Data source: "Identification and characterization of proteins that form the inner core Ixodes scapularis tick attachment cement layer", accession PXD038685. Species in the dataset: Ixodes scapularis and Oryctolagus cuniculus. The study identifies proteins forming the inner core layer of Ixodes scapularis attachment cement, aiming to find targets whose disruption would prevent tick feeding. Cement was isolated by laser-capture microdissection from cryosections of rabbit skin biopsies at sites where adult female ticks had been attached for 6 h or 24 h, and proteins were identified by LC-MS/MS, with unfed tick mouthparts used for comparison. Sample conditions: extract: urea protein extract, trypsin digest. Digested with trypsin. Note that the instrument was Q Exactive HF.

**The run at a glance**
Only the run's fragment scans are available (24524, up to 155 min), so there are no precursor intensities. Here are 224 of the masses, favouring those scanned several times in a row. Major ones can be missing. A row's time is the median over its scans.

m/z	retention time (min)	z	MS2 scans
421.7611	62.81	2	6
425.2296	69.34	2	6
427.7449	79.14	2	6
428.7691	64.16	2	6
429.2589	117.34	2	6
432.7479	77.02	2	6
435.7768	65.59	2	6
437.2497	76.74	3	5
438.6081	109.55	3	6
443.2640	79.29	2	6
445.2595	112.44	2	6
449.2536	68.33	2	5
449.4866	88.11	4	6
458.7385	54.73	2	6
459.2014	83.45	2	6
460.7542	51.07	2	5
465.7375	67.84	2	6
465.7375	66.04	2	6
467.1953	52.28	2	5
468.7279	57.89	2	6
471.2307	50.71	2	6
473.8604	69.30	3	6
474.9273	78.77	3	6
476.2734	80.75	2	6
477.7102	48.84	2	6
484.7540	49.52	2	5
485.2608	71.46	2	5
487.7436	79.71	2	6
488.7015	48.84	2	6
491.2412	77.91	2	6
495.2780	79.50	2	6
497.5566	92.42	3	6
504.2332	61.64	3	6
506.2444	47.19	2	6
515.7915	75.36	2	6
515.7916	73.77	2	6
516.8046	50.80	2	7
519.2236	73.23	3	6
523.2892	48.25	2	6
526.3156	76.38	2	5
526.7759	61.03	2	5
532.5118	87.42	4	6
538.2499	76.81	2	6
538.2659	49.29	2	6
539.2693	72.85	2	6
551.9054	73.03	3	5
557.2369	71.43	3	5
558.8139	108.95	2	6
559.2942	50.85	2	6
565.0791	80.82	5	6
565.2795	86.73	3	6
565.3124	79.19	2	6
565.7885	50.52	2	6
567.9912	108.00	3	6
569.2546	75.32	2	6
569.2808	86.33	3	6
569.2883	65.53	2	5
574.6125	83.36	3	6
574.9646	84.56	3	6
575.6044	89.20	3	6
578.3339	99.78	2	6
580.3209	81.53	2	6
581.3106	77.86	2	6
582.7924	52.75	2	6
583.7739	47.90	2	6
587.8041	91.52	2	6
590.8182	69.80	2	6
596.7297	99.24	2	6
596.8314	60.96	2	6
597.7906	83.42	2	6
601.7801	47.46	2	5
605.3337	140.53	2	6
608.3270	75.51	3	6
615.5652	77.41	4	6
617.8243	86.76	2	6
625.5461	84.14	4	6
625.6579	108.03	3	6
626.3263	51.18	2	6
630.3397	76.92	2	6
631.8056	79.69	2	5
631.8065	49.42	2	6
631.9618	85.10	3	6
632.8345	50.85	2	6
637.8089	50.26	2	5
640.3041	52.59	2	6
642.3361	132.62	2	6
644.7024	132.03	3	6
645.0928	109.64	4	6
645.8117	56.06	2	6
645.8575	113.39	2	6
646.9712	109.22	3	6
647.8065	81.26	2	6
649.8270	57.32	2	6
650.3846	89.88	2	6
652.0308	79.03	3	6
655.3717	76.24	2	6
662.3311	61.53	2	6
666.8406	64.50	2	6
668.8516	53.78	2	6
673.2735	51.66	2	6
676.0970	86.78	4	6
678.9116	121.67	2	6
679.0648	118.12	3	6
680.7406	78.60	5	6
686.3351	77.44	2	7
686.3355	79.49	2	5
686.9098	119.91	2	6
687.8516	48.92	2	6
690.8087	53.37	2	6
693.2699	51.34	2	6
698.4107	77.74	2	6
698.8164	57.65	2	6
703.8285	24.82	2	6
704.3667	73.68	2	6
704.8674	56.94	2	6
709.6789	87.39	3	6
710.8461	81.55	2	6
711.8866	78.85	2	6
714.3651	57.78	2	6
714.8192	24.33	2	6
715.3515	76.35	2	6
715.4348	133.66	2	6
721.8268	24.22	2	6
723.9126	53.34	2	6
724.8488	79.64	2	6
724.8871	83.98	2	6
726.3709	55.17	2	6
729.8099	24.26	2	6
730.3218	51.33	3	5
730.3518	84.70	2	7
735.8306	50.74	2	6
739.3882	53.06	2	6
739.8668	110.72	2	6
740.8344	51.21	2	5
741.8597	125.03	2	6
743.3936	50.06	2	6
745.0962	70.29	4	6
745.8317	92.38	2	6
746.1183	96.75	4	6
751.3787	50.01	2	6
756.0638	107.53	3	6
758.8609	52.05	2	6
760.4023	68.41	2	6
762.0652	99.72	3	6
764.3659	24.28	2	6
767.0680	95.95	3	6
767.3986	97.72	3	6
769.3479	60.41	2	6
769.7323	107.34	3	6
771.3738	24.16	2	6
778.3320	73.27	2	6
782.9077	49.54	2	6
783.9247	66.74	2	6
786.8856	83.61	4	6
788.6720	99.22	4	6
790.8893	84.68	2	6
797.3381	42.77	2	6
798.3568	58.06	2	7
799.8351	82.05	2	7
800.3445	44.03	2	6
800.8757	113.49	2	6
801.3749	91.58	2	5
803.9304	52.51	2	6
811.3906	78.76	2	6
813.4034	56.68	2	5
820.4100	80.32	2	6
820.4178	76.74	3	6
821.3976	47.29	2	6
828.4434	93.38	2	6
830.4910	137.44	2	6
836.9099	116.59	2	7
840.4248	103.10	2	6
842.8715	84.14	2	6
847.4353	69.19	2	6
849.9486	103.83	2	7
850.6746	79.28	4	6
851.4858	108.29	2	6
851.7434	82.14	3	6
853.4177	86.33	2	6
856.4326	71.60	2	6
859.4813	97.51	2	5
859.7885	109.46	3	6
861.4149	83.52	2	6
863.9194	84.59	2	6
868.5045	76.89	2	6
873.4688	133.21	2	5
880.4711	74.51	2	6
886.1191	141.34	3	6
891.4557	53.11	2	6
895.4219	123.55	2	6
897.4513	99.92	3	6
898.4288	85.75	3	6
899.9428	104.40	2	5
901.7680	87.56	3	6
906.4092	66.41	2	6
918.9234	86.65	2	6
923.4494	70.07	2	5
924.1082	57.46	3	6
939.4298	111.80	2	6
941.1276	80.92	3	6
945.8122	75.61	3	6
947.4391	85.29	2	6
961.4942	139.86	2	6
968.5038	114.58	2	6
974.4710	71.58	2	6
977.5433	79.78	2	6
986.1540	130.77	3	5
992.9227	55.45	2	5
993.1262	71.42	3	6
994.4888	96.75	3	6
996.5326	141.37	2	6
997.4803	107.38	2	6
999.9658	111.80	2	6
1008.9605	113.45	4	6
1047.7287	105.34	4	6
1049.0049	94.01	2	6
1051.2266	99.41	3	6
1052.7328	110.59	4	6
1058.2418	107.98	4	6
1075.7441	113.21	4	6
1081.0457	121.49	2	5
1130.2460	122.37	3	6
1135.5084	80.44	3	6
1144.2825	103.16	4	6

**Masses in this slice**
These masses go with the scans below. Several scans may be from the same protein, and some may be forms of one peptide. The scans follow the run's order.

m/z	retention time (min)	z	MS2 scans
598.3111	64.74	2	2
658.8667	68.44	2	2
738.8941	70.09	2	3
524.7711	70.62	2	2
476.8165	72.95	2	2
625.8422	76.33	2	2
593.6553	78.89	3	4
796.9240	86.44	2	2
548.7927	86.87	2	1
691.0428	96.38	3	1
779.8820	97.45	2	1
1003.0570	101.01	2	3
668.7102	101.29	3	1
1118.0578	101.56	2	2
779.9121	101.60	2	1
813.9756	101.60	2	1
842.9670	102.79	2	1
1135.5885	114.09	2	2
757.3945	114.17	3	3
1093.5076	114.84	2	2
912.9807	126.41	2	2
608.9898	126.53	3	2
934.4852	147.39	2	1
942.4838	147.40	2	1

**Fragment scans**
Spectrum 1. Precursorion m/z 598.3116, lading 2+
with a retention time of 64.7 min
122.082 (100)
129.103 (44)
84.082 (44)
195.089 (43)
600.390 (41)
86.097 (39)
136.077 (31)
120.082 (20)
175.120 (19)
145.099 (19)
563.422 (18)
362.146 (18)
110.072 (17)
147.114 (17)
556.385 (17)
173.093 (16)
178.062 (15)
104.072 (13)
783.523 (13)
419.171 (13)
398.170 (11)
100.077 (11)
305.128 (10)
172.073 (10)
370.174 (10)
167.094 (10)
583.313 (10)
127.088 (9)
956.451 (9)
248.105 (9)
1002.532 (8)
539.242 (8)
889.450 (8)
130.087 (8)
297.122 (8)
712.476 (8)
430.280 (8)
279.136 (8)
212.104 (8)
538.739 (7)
Peak assignments: y1 (175.120), y4 (430.280), b2 (195.089), a2 (167.094), Imm-L/I (86.097), Imm-H (110.072)
Likeliest peptide: GHIDDIDAAIR (90%)

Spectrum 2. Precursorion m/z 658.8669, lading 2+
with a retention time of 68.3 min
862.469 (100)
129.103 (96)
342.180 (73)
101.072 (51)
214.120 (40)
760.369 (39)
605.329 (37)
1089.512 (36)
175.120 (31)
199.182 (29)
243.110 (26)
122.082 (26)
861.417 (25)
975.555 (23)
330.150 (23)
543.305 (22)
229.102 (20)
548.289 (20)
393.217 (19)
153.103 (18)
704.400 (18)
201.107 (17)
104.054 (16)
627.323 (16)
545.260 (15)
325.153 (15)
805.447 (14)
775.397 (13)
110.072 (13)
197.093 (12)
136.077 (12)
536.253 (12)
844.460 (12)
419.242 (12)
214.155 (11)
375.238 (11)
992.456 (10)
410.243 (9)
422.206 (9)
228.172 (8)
Peak assignments: y1 (175.120), y3 (375.238), y5 (605.329), y6 (704.400), y7 (805.447), y8 (862.469), y9 (975.555), b2 (214.120), b3 (342.180), y8-H2O (844.460), y10-H2O^2 (543.305), b2-NH3 (197.093), b3-NH3 (325.153), internal-NQ (243.110), Imm-Q (101.072)
Likeliest peptide: VNQIGTVTESIR (99%)

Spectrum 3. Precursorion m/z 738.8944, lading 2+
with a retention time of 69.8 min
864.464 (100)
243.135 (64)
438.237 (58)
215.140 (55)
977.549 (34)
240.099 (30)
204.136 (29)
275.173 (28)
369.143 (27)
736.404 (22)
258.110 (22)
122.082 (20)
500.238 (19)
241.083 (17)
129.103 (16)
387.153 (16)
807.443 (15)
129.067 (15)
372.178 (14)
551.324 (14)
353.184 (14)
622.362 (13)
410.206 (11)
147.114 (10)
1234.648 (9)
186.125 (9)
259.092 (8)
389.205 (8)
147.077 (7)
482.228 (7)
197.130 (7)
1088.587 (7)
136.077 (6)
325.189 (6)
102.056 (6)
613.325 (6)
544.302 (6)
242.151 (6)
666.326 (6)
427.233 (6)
Peak assignments: y1 (147.114), y2 (204.136), y3 (275.173), y4 (438.237), y5 (551.324), y6 (622.362), y7 (736.404), y8 (807.443), y9 (864.464), y10 (977.549), y12 (1234.648), b2 (243.135), b3 (372.178), b4 (500.238), b5 (613.325), y1-H2O (129.103), y2-H2O (186.125), y11-NH3 (1088.587), b4-H2O (482.228), a2 (215.140), internal-GA (129.067), internal-EQ-H2O (240.099), internal-EE-H2O (241.083), internal-QL (242.151), internal-EQ (258.110), internal-EE (259.092), internal-EEQ-H2O (369.143), internal-EEQ (387.153), Imm-E (102.056), Imm-Y (136.077)
Likeliest peptide: IEEQLGANAIYAGK (99%)

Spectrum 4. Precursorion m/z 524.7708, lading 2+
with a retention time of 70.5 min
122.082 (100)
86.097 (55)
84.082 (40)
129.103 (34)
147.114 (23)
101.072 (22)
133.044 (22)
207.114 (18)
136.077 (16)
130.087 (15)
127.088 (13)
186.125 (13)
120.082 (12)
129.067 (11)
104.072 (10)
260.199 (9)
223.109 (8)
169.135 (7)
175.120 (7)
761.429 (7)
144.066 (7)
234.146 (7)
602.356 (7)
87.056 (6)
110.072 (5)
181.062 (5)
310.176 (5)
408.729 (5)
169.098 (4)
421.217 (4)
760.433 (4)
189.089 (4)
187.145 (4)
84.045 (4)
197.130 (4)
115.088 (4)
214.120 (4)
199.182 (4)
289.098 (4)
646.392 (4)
Peak assignments: y1 (147.114), y2 (260.199), b2 (129.067), b3 (289.098), y1-H2O (129.103), y1-NH3 (130.087), a2 (101.072), Imm-K-NH3 (84.082), Imm-L/I (86.097), Imm-N (87.056), Imm-C(cam) (133.044)
Likeliest peptide: GAC(cam)NC(cam)LLLK (99%)

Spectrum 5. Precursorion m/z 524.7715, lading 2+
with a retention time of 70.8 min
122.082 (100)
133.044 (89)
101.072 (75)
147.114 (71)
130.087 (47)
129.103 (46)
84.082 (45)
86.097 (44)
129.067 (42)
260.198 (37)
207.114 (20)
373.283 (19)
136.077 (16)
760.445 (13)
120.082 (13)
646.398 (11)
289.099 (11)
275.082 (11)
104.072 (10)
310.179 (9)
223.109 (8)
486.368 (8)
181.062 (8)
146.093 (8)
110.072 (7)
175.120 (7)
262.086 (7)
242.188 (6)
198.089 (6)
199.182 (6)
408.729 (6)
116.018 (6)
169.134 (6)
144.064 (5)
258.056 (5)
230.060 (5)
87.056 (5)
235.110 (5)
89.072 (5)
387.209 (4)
Same precursor as scan 4 and at about the same time. The peaks in common include scan 4's b2, b3, y1 and y2.
Peak assignments: y1 (147.114), y2 (260.198), y3 (373.283), y4 (486.368), y5 (646.398), y6 (760.445), b2 (129.067), b3 (289.099), y1-H2O (129.103), y1-NH3 (130.087), y2-H2O (242.188), a2 (101.072), internal-C(cam)N (275.082), internal-C(cam)LL (387.209), Imm-K-NH3 (84.082), Imm-L/I (86.097), Imm-N (87.056), Imm-C(cam) (133.044)
Likeliest peptide: GAC(cam)NC(cam)LLLK (99%)

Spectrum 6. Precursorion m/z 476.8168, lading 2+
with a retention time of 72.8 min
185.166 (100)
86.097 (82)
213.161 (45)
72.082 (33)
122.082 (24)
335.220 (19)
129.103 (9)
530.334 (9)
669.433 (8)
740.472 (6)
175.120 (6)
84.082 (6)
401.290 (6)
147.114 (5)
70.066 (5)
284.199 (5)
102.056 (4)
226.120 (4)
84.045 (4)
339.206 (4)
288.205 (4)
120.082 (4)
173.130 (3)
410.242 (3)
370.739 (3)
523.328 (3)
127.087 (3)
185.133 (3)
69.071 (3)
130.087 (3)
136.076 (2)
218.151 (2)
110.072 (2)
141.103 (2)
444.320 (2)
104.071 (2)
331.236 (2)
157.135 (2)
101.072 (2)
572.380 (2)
Peak assignments: y1 (147.114), y2 (218.151), y3 (331.236), y4 (444.320), y5 (572.380), y6 (669.433), y6^2 (335.220), y7 (740.472), y7^2 (370.739), b2 (213.161), b3 (284.199), y1-H2O (129.103), y1-NH3 (130.087), a2 (185.166), internal-PQ (226.120), internal-PQL (339.206), internal-IAPQ (410.242), internal-PQLIA (523.328), Imm-P (70.066), Imm-V (72.082), Imm-Q-NH3 (84.045), Imm-K-NH3 (84.082), Imm-L/I (86.097), Imm-Q (101.072)
Likeliest peptide: VIAPQLIAK (99%)

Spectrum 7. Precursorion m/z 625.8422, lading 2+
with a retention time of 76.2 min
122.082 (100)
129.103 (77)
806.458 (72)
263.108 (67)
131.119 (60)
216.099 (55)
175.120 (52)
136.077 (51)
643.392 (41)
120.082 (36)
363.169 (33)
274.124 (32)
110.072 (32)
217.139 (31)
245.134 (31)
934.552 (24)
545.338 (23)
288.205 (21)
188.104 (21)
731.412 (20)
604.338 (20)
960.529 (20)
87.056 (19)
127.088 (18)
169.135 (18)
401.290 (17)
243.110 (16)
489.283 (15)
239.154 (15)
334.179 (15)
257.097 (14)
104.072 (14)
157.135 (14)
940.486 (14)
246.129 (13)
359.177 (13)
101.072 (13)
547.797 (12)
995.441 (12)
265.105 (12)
Peak assignments: y1 (175.120), y2 (288.205), y3 (401.290), y5 (643.392), y6 (806.458), y7^2 (489.283), b2 (274.124), y7-NH3 (960.529), a2 (246.129), Imm-N (87.056), Imm-Q (101.072), Imm-Y (136.077)
Likeliest peptide: LC(cam)K(carb)YNQLLR (50%); else (carb)-LC(cam)KYNQLLR (40%)

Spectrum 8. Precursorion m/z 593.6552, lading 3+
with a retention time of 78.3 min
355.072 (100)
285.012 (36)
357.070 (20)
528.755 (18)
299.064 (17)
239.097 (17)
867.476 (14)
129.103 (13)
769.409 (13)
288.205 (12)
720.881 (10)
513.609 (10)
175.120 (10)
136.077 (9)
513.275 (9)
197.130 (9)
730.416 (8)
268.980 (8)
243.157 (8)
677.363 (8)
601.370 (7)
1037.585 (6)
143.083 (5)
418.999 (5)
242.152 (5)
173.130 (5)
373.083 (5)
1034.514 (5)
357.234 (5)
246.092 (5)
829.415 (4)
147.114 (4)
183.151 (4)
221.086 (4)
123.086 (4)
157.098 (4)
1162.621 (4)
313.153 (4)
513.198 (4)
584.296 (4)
Peak assignments: y1 (175.120), y2 (288.205), y5 (601.370), y6 (730.416), y7 (867.476), y9 (1037.585), y13^2 (677.363), y14^2 (720.881), y15^2 (769.409), y15^3 (513.275), b2 (143.083), b3 (242.152), internal-PSGA (313.153), y15^3+i (513.609)
Likeliest peptide: AAVPSGASTGIHEALELR (99%)

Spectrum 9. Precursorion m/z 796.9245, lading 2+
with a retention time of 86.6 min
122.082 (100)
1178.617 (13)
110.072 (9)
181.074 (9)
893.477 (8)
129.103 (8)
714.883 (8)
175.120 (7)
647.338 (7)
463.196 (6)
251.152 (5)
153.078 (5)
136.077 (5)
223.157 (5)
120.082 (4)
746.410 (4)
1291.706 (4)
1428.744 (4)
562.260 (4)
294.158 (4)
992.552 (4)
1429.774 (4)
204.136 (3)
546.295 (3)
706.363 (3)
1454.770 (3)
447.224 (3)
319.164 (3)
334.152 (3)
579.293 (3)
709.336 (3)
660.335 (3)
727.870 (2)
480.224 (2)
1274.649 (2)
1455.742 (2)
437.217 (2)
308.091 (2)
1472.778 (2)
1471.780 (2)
Peak assignments: none made
Likeliest peptide: none found

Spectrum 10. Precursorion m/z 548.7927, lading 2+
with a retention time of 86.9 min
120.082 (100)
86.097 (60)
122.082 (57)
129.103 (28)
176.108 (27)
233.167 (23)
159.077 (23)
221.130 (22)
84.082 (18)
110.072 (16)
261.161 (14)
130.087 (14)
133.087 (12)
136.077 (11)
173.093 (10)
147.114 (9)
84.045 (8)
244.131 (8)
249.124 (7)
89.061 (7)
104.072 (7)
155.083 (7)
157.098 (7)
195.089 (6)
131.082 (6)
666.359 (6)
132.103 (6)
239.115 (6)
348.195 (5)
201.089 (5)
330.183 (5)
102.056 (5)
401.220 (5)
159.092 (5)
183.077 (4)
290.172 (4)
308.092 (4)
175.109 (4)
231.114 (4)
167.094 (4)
Peak assignments: y1 (147.114), b2 (249.124), y1-H2O (129.103), y1-NH3 (130.087), b2-H2O (231.114), a2 (221.130), Imm-Q-NH3 (84.045), Imm-K-NH3 (84.082), Imm-L/I (86.097), Imm-F (120.082)
Likeliest peptide: FTDMLQLTK (55%)

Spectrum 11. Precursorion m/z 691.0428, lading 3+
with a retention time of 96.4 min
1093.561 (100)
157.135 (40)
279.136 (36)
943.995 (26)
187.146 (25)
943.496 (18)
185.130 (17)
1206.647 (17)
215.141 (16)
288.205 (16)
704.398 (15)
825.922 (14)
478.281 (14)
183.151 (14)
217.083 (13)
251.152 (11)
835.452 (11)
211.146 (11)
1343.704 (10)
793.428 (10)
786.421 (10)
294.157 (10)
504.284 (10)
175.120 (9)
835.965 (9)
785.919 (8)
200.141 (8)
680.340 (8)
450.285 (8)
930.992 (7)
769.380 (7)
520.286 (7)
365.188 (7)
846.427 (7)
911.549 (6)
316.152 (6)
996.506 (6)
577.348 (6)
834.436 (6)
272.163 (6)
Peak assignments: none made
Likeliest peptide: unknown

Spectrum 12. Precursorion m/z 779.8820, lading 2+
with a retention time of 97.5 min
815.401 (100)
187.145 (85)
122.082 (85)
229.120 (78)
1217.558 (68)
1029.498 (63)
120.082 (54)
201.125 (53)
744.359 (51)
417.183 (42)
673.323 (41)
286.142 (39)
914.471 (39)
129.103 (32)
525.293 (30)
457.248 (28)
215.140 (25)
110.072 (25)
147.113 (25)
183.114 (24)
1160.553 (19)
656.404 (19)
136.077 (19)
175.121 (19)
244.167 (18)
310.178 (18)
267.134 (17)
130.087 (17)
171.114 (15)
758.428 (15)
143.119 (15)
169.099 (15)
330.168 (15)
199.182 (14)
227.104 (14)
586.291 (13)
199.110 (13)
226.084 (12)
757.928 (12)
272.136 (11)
Peak assignments: y1 (147.113), y2 (310.178), y3 (457.248), y4 (586.291), y5 (673.323), y8 (914.471), y9 (1029.498), y11 (1217.558), b2 (229.120), b7 (744.359), b8 (815.401), y1-H2O (129.103), y1-NH3 (130.087), a2 (201.125), internal-IG-CO (143.119), internal-IG (171.114), internal-DIG (286.142), internal-DIGM (417.183), Imm-F (120.082), Imm-Y (136.077)
Likeliest peptide: IDIGMDVAASEFYK (99%)

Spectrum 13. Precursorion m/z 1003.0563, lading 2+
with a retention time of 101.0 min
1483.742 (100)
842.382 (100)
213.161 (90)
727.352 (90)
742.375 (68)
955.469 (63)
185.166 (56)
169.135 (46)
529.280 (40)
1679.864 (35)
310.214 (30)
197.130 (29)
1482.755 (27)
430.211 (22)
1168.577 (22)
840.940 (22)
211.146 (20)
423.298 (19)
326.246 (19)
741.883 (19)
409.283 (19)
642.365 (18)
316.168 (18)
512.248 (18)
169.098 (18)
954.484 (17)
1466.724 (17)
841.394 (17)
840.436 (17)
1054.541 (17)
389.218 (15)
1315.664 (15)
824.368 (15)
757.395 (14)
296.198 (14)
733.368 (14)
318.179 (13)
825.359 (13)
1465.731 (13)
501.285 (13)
Peak assignments: y3 (318.179), y4 (389.218), y8 (727.352), y9 (842.382), y10 (955.469), y11 (1054.541), y12 (1168.577), y13 (1315.664), y15 (1483.742), y15^2 (742.375), y17 (1679.864), y17^2 (840.436), b2 (213.161), b3 (326.246), b4 (423.298), y9-H2O (824.368), y9-NH3 (825.359), y15-H2O (1465.731), y15-NH3 (1466.724), y15-H2O^2 (733.368), a2 (185.166), internal-PA (169.098), internal-PV-CO (169.135), internal-PV (197.130), internal-LP (211.146), internal-LPV (310.214), internal-PAF (316.168), internal-PAFN (430.211), internal-PAFNV (529.280), internal-PAFNVI (642.365), y17^2+i (840.940)
Likeliest peptide: VILPVPAFNVIN(deam)GGSHAGNK (98%)

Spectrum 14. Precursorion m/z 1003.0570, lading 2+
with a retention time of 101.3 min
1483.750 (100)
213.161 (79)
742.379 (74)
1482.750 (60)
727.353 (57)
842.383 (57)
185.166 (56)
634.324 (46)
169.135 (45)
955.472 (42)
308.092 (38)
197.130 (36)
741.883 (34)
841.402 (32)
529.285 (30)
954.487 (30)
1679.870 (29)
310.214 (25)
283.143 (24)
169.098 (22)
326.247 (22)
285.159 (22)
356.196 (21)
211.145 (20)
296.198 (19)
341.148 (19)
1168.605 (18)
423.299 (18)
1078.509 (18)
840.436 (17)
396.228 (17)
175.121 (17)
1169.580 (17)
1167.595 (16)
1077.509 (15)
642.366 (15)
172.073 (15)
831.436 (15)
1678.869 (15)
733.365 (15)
Same precursor as scan 13 and at about the same time. The peaks in common include scan 13's b4, y8, y9, y10, y15, y15^2, y17 and y17^2.
Peak assignments: y8 (727.353), y9 (842.383), y10 (955.472), y15 (1483.750), y15^2 (742.379), y17 (1679.870), y17^2 (840.436), b2 (213.161), b3 (326.247), b4 (423.299), y15-H2O^2 (733.365), y17-H2O^2 (831.436), a2 (185.166), internal-PA (169.098), internal-PV-CO (169.135), internal-GN (172.073), internal-PV (197.130), internal-LP (211.145), internal-LPV (310.214), internal-PAFNV (529.285), internal-PAFNVI (642.366)
Likeliest peptide: VILPVPAFNVIN(deam)GGSHAGNK (70%)

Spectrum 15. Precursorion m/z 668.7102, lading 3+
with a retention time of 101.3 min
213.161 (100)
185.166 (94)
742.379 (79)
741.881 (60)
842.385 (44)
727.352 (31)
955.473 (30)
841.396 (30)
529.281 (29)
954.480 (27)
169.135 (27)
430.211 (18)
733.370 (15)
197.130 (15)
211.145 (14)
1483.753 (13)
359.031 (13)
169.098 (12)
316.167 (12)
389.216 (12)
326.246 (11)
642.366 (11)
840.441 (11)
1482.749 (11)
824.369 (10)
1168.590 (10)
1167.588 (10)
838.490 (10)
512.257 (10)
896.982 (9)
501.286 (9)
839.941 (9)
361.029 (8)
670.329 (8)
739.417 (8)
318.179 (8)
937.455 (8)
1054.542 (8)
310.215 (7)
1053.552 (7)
Compared with scan 13, the neutral mass is about 0.99 Da lighter. The peaks in common include that scan's b2, b3, y3, y4 and y8. Moved by the same mass: that scan's y9 to 841.396, y10 to 954.480, y11 to 1053.552, y12 to 1167.588, y15 to 1482.749.
Peak assignments: y3 (318.179), y4 (389.216), y7 (670.329), y8 (727.352), y9 (841.396), y10 (954.480), y11 (1053.552), y12 (1167.588), y15 (1482.749), y15^2 (741.881), y17^2 (839.941), b2 (213.161), b3 (326.246), y9-NH3 (824.369), y10-NH3 (937.455), y15-NH3^2 (733.370), a2 (185.166), internal-PA (169.098), internal-PV-CO (169.135), internal-PV (197.130), internal-LP (211.145), internal-LPV (310.215), internal-PAF (316.167), internal-PAFN (430.211), internal-PAFNV (529.281), internal-PAFNVI (642.366), y15^2+i (742.379), y17^2+i (840.441), y12+i (1168.590), y15+i (1483.753)
Likeliest peptide: VILPVPAFNVINGGSHAGNK (99%)

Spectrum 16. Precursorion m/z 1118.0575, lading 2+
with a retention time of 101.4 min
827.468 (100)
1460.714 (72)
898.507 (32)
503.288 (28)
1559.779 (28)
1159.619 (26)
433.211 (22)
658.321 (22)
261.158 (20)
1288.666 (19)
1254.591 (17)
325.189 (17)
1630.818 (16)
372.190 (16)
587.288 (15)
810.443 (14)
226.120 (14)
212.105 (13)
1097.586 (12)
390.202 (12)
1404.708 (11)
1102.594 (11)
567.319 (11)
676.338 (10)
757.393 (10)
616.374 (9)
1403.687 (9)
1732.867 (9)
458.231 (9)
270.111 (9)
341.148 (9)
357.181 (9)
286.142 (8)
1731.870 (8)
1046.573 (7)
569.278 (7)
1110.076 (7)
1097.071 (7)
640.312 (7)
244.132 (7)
Peak assignments: y2 (261.158), y3 (390.202), y4 (503.288), y5 (616.374), y7 (827.468), y8 (898.507), y10 (1102.594), y11 (1159.619), y12 (1288.666), y13 (1403.687), y14 (1460.714), y15 (1559.779), y16 (1630.818), y17 (1731.870), b4 (433.211), b7 (676.338), y2-NH3 (244.132), y3-H2O (372.190), y7-NH3 (810.443), b6-H2O (587.288), b7-H2O (658.321), b8-H2O (757.393), internal-PN (212.105), internal-GLD (286.142), internal-PNI (325.189), internal-LEN (357.181), internal-PNILE (567.319), y17+i (1732.867)
Likeliest peptide: FGLDATAVGDEGGFAPNILENK (99%)

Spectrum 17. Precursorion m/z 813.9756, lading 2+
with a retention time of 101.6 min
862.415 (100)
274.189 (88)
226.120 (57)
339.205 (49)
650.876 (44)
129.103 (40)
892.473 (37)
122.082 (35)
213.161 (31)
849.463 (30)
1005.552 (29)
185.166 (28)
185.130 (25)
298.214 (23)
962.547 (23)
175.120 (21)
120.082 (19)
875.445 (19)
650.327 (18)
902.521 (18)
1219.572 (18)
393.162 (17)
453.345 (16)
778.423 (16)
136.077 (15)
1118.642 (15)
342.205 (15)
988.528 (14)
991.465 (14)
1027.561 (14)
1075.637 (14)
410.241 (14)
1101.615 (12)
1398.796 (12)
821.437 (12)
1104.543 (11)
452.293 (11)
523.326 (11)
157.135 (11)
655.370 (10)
Relative to scan 6, this peptide measures about 674.32 Da heavier. Recurring here: that scan's b2. Moved by the same mass: scan 6's y1 to 821.437 (y6 here), y2 to 892.473 (y7 here), y3 to 1005.552 (y8 here), y4 to 1118.642 (y9 here).
Peak assignments: y1 (175.120), y2 (274.189), y5 (650.327), y6 (821.437), y7 (892.473), y8 (1005.552), y9 (1118.642), b2 (213.161), y7-NH3 (875.445), y8-NH3 (988.528), y9-NH3 (1101.615), a2 (185.166), internal-LIA (298.214), internal-PQL (339.205), internal-IAPQ (410.241), internal-PQLI (452.293), internal-PQLIA (523.326), Imm-F (120.082)
Likeliest peptide: VIAPQLIAK(carb)NFDVR (85%)

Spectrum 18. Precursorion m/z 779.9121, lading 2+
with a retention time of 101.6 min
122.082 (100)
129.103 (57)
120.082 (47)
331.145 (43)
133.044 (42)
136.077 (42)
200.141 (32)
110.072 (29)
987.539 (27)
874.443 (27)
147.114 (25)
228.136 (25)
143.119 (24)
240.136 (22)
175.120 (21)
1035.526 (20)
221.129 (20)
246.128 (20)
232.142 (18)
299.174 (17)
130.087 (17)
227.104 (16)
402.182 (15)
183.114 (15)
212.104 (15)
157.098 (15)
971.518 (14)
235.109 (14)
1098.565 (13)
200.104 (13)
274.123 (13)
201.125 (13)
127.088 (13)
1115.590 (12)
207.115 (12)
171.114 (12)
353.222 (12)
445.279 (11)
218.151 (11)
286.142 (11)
Peak assignments: y1 (147.114), y4 (445.279), y7 (874.443), y8 (987.539), y9 (1115.590), b2 (171.114), b3 (331.145), y1-H2O (129.103), y1-NH3 (130.087), y9-NH3 (1098.565), a2 (143.119), internal-NAL (299.174), internal-C(cam)LQ (402.182), Imm-C(cam) (133.044)
Likeliest peptide: GIC(cam)LQLDQWNALK (95%)

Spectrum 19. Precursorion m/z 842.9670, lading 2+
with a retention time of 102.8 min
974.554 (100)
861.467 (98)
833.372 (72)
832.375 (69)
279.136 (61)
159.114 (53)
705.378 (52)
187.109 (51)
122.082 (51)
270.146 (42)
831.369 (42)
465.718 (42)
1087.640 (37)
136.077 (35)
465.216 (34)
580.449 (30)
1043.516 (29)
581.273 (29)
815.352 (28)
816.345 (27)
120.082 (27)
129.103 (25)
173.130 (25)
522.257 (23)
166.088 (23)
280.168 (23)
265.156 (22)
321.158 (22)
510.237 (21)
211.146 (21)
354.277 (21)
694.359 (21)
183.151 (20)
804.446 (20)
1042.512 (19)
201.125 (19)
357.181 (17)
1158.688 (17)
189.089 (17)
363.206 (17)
Peak assignments: y6 (705.378), y7 (804.446), y8 (861.467), y9 (974.554), y10 (1087.640), b6-NH3 (510.237), b7-NH3 (581.273), b8-NH3 (694.359)
Likeliest peptide: GNLGANAILGVSLAVC(cam)R (90%)

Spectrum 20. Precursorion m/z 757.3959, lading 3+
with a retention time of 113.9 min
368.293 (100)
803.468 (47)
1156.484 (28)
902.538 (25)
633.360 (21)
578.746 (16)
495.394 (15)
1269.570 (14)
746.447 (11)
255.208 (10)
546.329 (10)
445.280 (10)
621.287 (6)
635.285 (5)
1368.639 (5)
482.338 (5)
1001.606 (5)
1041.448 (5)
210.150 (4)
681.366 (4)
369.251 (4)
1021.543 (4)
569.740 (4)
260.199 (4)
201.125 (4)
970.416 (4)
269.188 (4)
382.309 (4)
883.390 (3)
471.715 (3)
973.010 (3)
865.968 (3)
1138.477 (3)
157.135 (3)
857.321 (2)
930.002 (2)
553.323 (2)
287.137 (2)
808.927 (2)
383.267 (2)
Peak assignments: y2 (260.199), y4 (445.280), y5 (546.329), y6 (633.360), y7 (746.447), y8 (803.468), y9 (902.538), y10 (1001.606), b9 (970.416), b10 (1041.448), b11 (1156.484), b11^2 (578.746), b12 (1269.570), b12^2 (635.285), b13 (1368.639), b11-H2O (1138.477), b11-H2O^2 (569.740), internal-LS (201.125), internal-TGQ (287.137), internal-IVVG (369.251)
Likeliest peptide: SGETEDHTIADIVVGLSTGQIK (99%)

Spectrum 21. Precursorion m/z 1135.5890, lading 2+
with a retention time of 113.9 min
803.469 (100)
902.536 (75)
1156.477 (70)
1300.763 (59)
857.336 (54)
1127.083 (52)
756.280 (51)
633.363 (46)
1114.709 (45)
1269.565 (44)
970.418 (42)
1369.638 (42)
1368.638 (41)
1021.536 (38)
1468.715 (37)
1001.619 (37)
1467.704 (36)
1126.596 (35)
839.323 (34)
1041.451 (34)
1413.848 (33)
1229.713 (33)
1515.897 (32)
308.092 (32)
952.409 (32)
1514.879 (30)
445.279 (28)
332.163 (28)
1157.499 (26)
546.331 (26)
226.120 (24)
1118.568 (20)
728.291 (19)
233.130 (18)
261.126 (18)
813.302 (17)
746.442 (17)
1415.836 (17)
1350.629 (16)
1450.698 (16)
Same neutral mass as scan 20, at another charge and at about the same time. Recurring here: scan 20's b13, y4, y5, y6, y7, y8, y9 and y10.
Peak assignments: y4 (445.279), y5 (546.331), y6 (633.363), y7 (746.442), y8 (803.469), y9 (902.536), y10 (1001.619), y11 (1114.709), y12 (1229.713), y13 (1300.763), y14 (1413.848), y15 (1514.879), b7 (756.280), b8 (857.336), b9 (970.418), b10 (1041.451), b11 (1156.477), b12 (1269.565), b13 (1368.638), b14 (1467.704), b8-H2O (839.323), b9-H2O (952.409), b13-H2O (1350.629), a7 (728.291), precursor-H2O^2 (1126.596), precursor-NH3^2 (1127.083), b13+i (1369.638), b14+i (1468.715)
Likeliest peptide: SGETEDHTIADIVVGLSTGQIK (99%)

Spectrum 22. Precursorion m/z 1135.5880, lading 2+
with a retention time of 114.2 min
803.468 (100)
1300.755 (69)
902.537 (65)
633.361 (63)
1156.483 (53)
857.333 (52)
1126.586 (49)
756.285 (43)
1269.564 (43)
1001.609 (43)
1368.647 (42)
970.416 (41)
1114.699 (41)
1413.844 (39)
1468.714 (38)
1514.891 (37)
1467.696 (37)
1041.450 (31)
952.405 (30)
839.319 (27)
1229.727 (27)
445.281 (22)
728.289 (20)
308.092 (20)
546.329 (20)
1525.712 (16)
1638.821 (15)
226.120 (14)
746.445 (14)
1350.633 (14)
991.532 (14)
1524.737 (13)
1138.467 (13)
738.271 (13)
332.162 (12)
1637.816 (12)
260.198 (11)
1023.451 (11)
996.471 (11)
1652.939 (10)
The same precursor as scan 21 and at about the same time. The peaks in common include scan 21's y8, y9, y10, y11, y12, y13, y14 and y15.
Peak assignments: y2 (260.198), y4 (445.281), y5 (546.329), y6 (633.361), y7 (746.445), y8 (803.468), y9 (902.537), y10 (1001.609), y11 (1114.699), y12 (1229.727), y13 (1300.755), y14 (1413.844), y15 (1514.891), b7 (756.285), b8 (857.333), b9 (970.416), b10 (1041.450), b11 (1156.483), b12 (1269.564), b13 (1368.647), b14 (1467.696), b15 (1524.737), b16 (1637.816), b7-H2O (738.271), b8-H2O (839.319), b9-H2O (952.405), b10-H2O (1023.451), b11-H2O (1138.467), b13-H2O (1350.633), a7 (728.289), precursor-H2O^2 (1126.586), b16+i (1638.821)
Likeliest peptide: SGETEDHTIADIVVGLSTGQIK (99%)

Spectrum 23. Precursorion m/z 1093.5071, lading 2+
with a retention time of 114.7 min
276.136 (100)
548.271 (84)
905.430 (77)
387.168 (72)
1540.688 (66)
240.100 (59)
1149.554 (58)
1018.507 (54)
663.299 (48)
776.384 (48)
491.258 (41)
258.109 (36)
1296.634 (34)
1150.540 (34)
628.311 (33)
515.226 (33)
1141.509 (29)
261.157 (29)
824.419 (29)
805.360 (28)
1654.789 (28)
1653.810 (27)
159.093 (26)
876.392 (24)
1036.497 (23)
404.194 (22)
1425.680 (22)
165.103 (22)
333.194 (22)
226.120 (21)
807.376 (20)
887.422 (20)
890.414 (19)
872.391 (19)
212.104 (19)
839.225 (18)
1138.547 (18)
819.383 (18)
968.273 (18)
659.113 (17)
Peak assignments: y2 (261.157), y5 (548.271), y6 (663.299), y7 (776.384), y8 (905.430), y9 (1018.507), y10 (1149.554), y11 (1296.634), y12 (1425.680), y13 (1540.688), b2 (258.109), y8-H2O (887.422), b2-H2O (240.100), b3-H2O (387.168), b4-H2O (515.226), b5-H2O (628.311), b7-H2O (872.391), internal-QF (276.136), internal-QFQ (404.194)
Likeliest peptide: EQFQIDEFMIELDGTENK (99%)

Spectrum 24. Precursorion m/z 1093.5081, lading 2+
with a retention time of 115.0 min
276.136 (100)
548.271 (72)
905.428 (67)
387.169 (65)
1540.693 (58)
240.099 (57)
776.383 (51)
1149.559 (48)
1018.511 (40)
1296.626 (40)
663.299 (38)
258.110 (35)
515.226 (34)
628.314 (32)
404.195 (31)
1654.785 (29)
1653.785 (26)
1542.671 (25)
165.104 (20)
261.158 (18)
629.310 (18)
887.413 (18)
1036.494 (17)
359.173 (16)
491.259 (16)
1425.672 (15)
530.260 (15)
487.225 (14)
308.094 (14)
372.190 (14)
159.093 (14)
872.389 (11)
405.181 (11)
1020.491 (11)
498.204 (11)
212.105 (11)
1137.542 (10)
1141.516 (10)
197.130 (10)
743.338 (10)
The same precursor as scan 23 and at about the same time. Shared peaks include scan 23's y6, y7, y8, y9, y10, y11, y12 and y13.
Peak assignments: y2 (261.158), y5 (548.271), y6 (663.299), y7 (776.383), y8 (905.428), y9 (1018.511), y10 (1149.559), y11 (1296.626), y12 (1425.672), y13 (1540.693), y14 (1653.785), b2 (258.110), b3 (405.181), y3-H2O (372.190), y5-H2O (530.260), y8-H2O (887.413), b2-H2O (240.099), b3-H2O (387.169), b4-H2O (515.226), b5-H2O (628.314), b6-H2O (743.338), b7-H2O (872.389), internal-QF (276.136), internal-QFQ (404.195), y14+i (1654.785)
Likeliest peptide: EQFQIDEFMIELDGTENK (99%)

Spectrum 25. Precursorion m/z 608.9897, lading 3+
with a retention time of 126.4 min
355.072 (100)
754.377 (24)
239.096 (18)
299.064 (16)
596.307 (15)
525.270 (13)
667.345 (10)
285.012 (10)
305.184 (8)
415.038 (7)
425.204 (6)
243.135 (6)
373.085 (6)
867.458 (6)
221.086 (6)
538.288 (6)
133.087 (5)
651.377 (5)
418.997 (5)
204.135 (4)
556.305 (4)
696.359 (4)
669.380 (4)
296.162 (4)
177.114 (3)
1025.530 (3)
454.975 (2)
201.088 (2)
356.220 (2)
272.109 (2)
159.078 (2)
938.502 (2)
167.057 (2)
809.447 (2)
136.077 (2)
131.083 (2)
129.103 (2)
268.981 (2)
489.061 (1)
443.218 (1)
Peak assignments: y2 (204.135), y3 (305.184), y5 (525.270), y6 (596.307), y7 (667.345), y8 (754.377), y9 (867.458), y10 (938.502), y11 (1025.530), b2 (201.088), b4 (443.218), b5 (556.305), b6 (669.380), y1-H2O (129.103), b3-H2O (296.162), b4-H2O (425.204), b5-H2O (538.288), b6-H2O (651.377), internal-LEL (356.220), Imm-Y (136.077)
Likeliest peptide: EALELIMSAISAAGYTGK (99%)

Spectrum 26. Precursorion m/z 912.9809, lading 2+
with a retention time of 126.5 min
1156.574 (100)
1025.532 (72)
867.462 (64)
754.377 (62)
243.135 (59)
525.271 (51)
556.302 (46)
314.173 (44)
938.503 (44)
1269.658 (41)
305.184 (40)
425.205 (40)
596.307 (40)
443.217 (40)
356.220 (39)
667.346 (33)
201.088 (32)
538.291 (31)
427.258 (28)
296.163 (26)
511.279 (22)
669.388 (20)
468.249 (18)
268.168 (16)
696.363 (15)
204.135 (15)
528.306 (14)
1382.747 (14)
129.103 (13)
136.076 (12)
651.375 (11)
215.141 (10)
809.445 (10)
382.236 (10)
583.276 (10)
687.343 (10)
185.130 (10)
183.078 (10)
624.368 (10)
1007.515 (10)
Same neutral mass as scan 25, at another charge and at about the same time. The peaks in common include scan 25's y3, y5, y6, y7, y8, y9, y10 and y11.
Peak assignments: y2 (204.135), y3 (305.184), y4 (468.249), y5 (525.271), y6 (596.307), y7 (667.346), y8 (754.377), y9 (867.462), y10 (938.503), y11 (1025.532), y12 (1156.574), y13 (1269.658), y14 (1382.747), b2 (201.088), b3 (314.173), b4 (443.217), b5 (556.302), b6 (669.388), y1-H2O (129.103), y11-H2O (1007.515), b2-H2O (183.078), b3-H2O (296.163), b4-H2O (425.205), b5-H2O (538.291), b6-H2O (651.375), a5 (528.306), internal-AL (185.130), internal-LE-CO (215.141), internal-LE (243.135), internal-LEL (356.220), internal-ALEL (427.258), Imm-Y (136.076)
Likeliest peptide: EALELIMSAISAAGYTGK (99%)

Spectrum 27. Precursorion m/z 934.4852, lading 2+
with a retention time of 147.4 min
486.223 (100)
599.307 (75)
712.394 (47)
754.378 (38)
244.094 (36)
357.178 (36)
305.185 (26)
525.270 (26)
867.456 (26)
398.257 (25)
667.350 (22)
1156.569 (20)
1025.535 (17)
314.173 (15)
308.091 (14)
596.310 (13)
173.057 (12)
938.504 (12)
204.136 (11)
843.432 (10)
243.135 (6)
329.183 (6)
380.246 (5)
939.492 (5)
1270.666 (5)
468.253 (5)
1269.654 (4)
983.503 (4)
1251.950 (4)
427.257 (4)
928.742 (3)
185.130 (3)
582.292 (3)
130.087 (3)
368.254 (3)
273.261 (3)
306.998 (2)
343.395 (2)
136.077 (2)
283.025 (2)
Relative to scan 25, the neutral mass is about 43.01 Da heavier. Recurring here: that scan's y3, y5, y6, y7, y8, y9, y10 and y11. Moved by the same mass: scan 25's b2 to 244.094, b4 to 486.223, b5 to 599.307, b6 to 712.394.
Peak assignments: y2 (204.136), y3 (305.185), y4 (468.253), y5 (525.270), y6 (596.310), y7 (667.350), y8 (754.378), y9 (867.456), y10 (938.504), y11 (1025.535), y12 (1156.569), y13 (1269.654), b1 (173.057), b2 (244.094), b3 (357.178), b4 (486.223), b5 (599.307), b6 (712.394), b7 (843.432), y1-NH3 (130.087), b9-H2O (983.503), a3 (329.183), internal-AL (185.130), internal-LE (243.135), internal-ALE (314.173), internal-ALEL (427.257), Imm-Y (136.077), y13+i (1270.666)
Likeliest peptide: (carb)-EALELIMSAISAAGYTGK (90%)

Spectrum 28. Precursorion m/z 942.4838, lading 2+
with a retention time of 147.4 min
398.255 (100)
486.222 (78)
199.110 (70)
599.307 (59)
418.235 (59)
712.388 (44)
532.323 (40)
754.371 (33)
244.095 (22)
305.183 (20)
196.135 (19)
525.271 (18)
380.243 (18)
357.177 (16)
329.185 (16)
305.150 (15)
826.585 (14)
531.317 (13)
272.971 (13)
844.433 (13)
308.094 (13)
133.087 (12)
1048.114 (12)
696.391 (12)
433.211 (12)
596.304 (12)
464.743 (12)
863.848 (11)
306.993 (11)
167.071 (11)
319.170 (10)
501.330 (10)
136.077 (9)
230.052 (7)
Against scan 27, the neutral mass is about 16.00 Da heavier. Recurring here: scan 27's b3, b4, b5, b6, y3, y5, y6 and y8.
Peak assignments: y3 (305.183), y5 (525.271), y6 (596.304), y8 (754.371), b2 (244.095), b3 (357.177), b4 (486.222), b5 (599.307), b6 (712.388), a3 (329.185), Imm-Y (136.077)
Likeliest peptide: (carb)-EALELIM(ox)SAISAAGYTGK (90%)

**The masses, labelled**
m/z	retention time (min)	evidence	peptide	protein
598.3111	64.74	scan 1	GHIDDIDAAIR	Activated RNA polymerase II transcriptional coactivator p15 (A0A4D5S377)
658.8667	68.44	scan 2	VNQIGTVTESIR	Enolase (A0A4D5RG18)
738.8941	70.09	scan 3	IEEQLGANAIYAGK	Enolase (A0A4D5RG18)
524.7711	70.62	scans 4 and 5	GAC(cam)NC(cam)LLLK	Enolase (A0A4D5RG18)
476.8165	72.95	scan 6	VIAPQLIAK	Enolase (A0A4D5RG18)
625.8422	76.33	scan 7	LC(cam)K(carb)YNQLLR (site uncertain)	Enolase (A0A4D5RG18)
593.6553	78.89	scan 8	AAVPSGASTGIHEALELR	Enolase (A0A4D5RG18)
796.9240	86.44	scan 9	not assigned	-
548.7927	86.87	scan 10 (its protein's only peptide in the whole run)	FTDMLQLTK (uncertain)	Cytosol aminopeptidase (A0A4D5RNL1), if the peptide is right (rests on one peptide)
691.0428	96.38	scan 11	not assigned	-
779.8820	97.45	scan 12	IDIGMDVAASEFYK	Enolase (A0A4D5RG18)
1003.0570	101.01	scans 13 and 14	VILPVPAFNVIN(deam)GGSHAGNK	a variant or close relative of Enolase (A0A4D5RG18)
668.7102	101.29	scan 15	VILPVPAFNVINGGSHAGNK	a variant or close relative of Enolase (A0A4D5RG18)
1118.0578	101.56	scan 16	FGLDATAVGDEGGFAPNILENK	Enolase (A0A4D5RG18)
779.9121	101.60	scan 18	GIC(cam)LQLDQWNALK	Activated RNA polymerase II transcriptional coactivator p15 (A0A4D5S377)
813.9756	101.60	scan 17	VIAPQLIAK(carb)NFDVR	Enolase (A0A4D5RG18)
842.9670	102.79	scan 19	GNLGANAILGVSLAVC(cam)R	Enolase (A0A4D5RG18)
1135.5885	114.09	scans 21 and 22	SGETEDHTIADIVVGLSTGQIK	Enolase (A0A4D5RG18)
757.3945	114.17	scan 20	SGETEDHTIADIVVGLSTGQIK	Enolase (A0A4D5RG18)
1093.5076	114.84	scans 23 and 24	EQFQIDEFMIELDGTENK	Enolase (A0A4D5RG18)
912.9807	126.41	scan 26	EALELIMSAISAAGYTGK	Enolase (A0A4D5RG18)
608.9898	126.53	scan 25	EALELIMSAISAAGYTGK	Enolase (A0A4D5RG18)
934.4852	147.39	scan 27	(carb)-EALELIMSAISAAGYTGK	Enolase (A0A4D5RG18)
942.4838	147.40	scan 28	(carb)-EALELIM(ox)SAISAAGYTGK	Enolase (A0A4D5RG18)

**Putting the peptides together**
- Scans 1 and 18: 2 peptides of Activated RNA polymerase II transcriptional coactivator p15 (A0A4D5S377). These scans cover residues 179-202 of its 204 residues.
- Scans 2, 3, 4, 5, 6, 7, 8, 12, 13, 15, 16, 17, 19, 20, 21, 22, 23, 24, 25, 26, 27 and 28: 14 peptides of Enolase (A0A4D5RG18) or of its close relatives. Scan 14 may belong here too.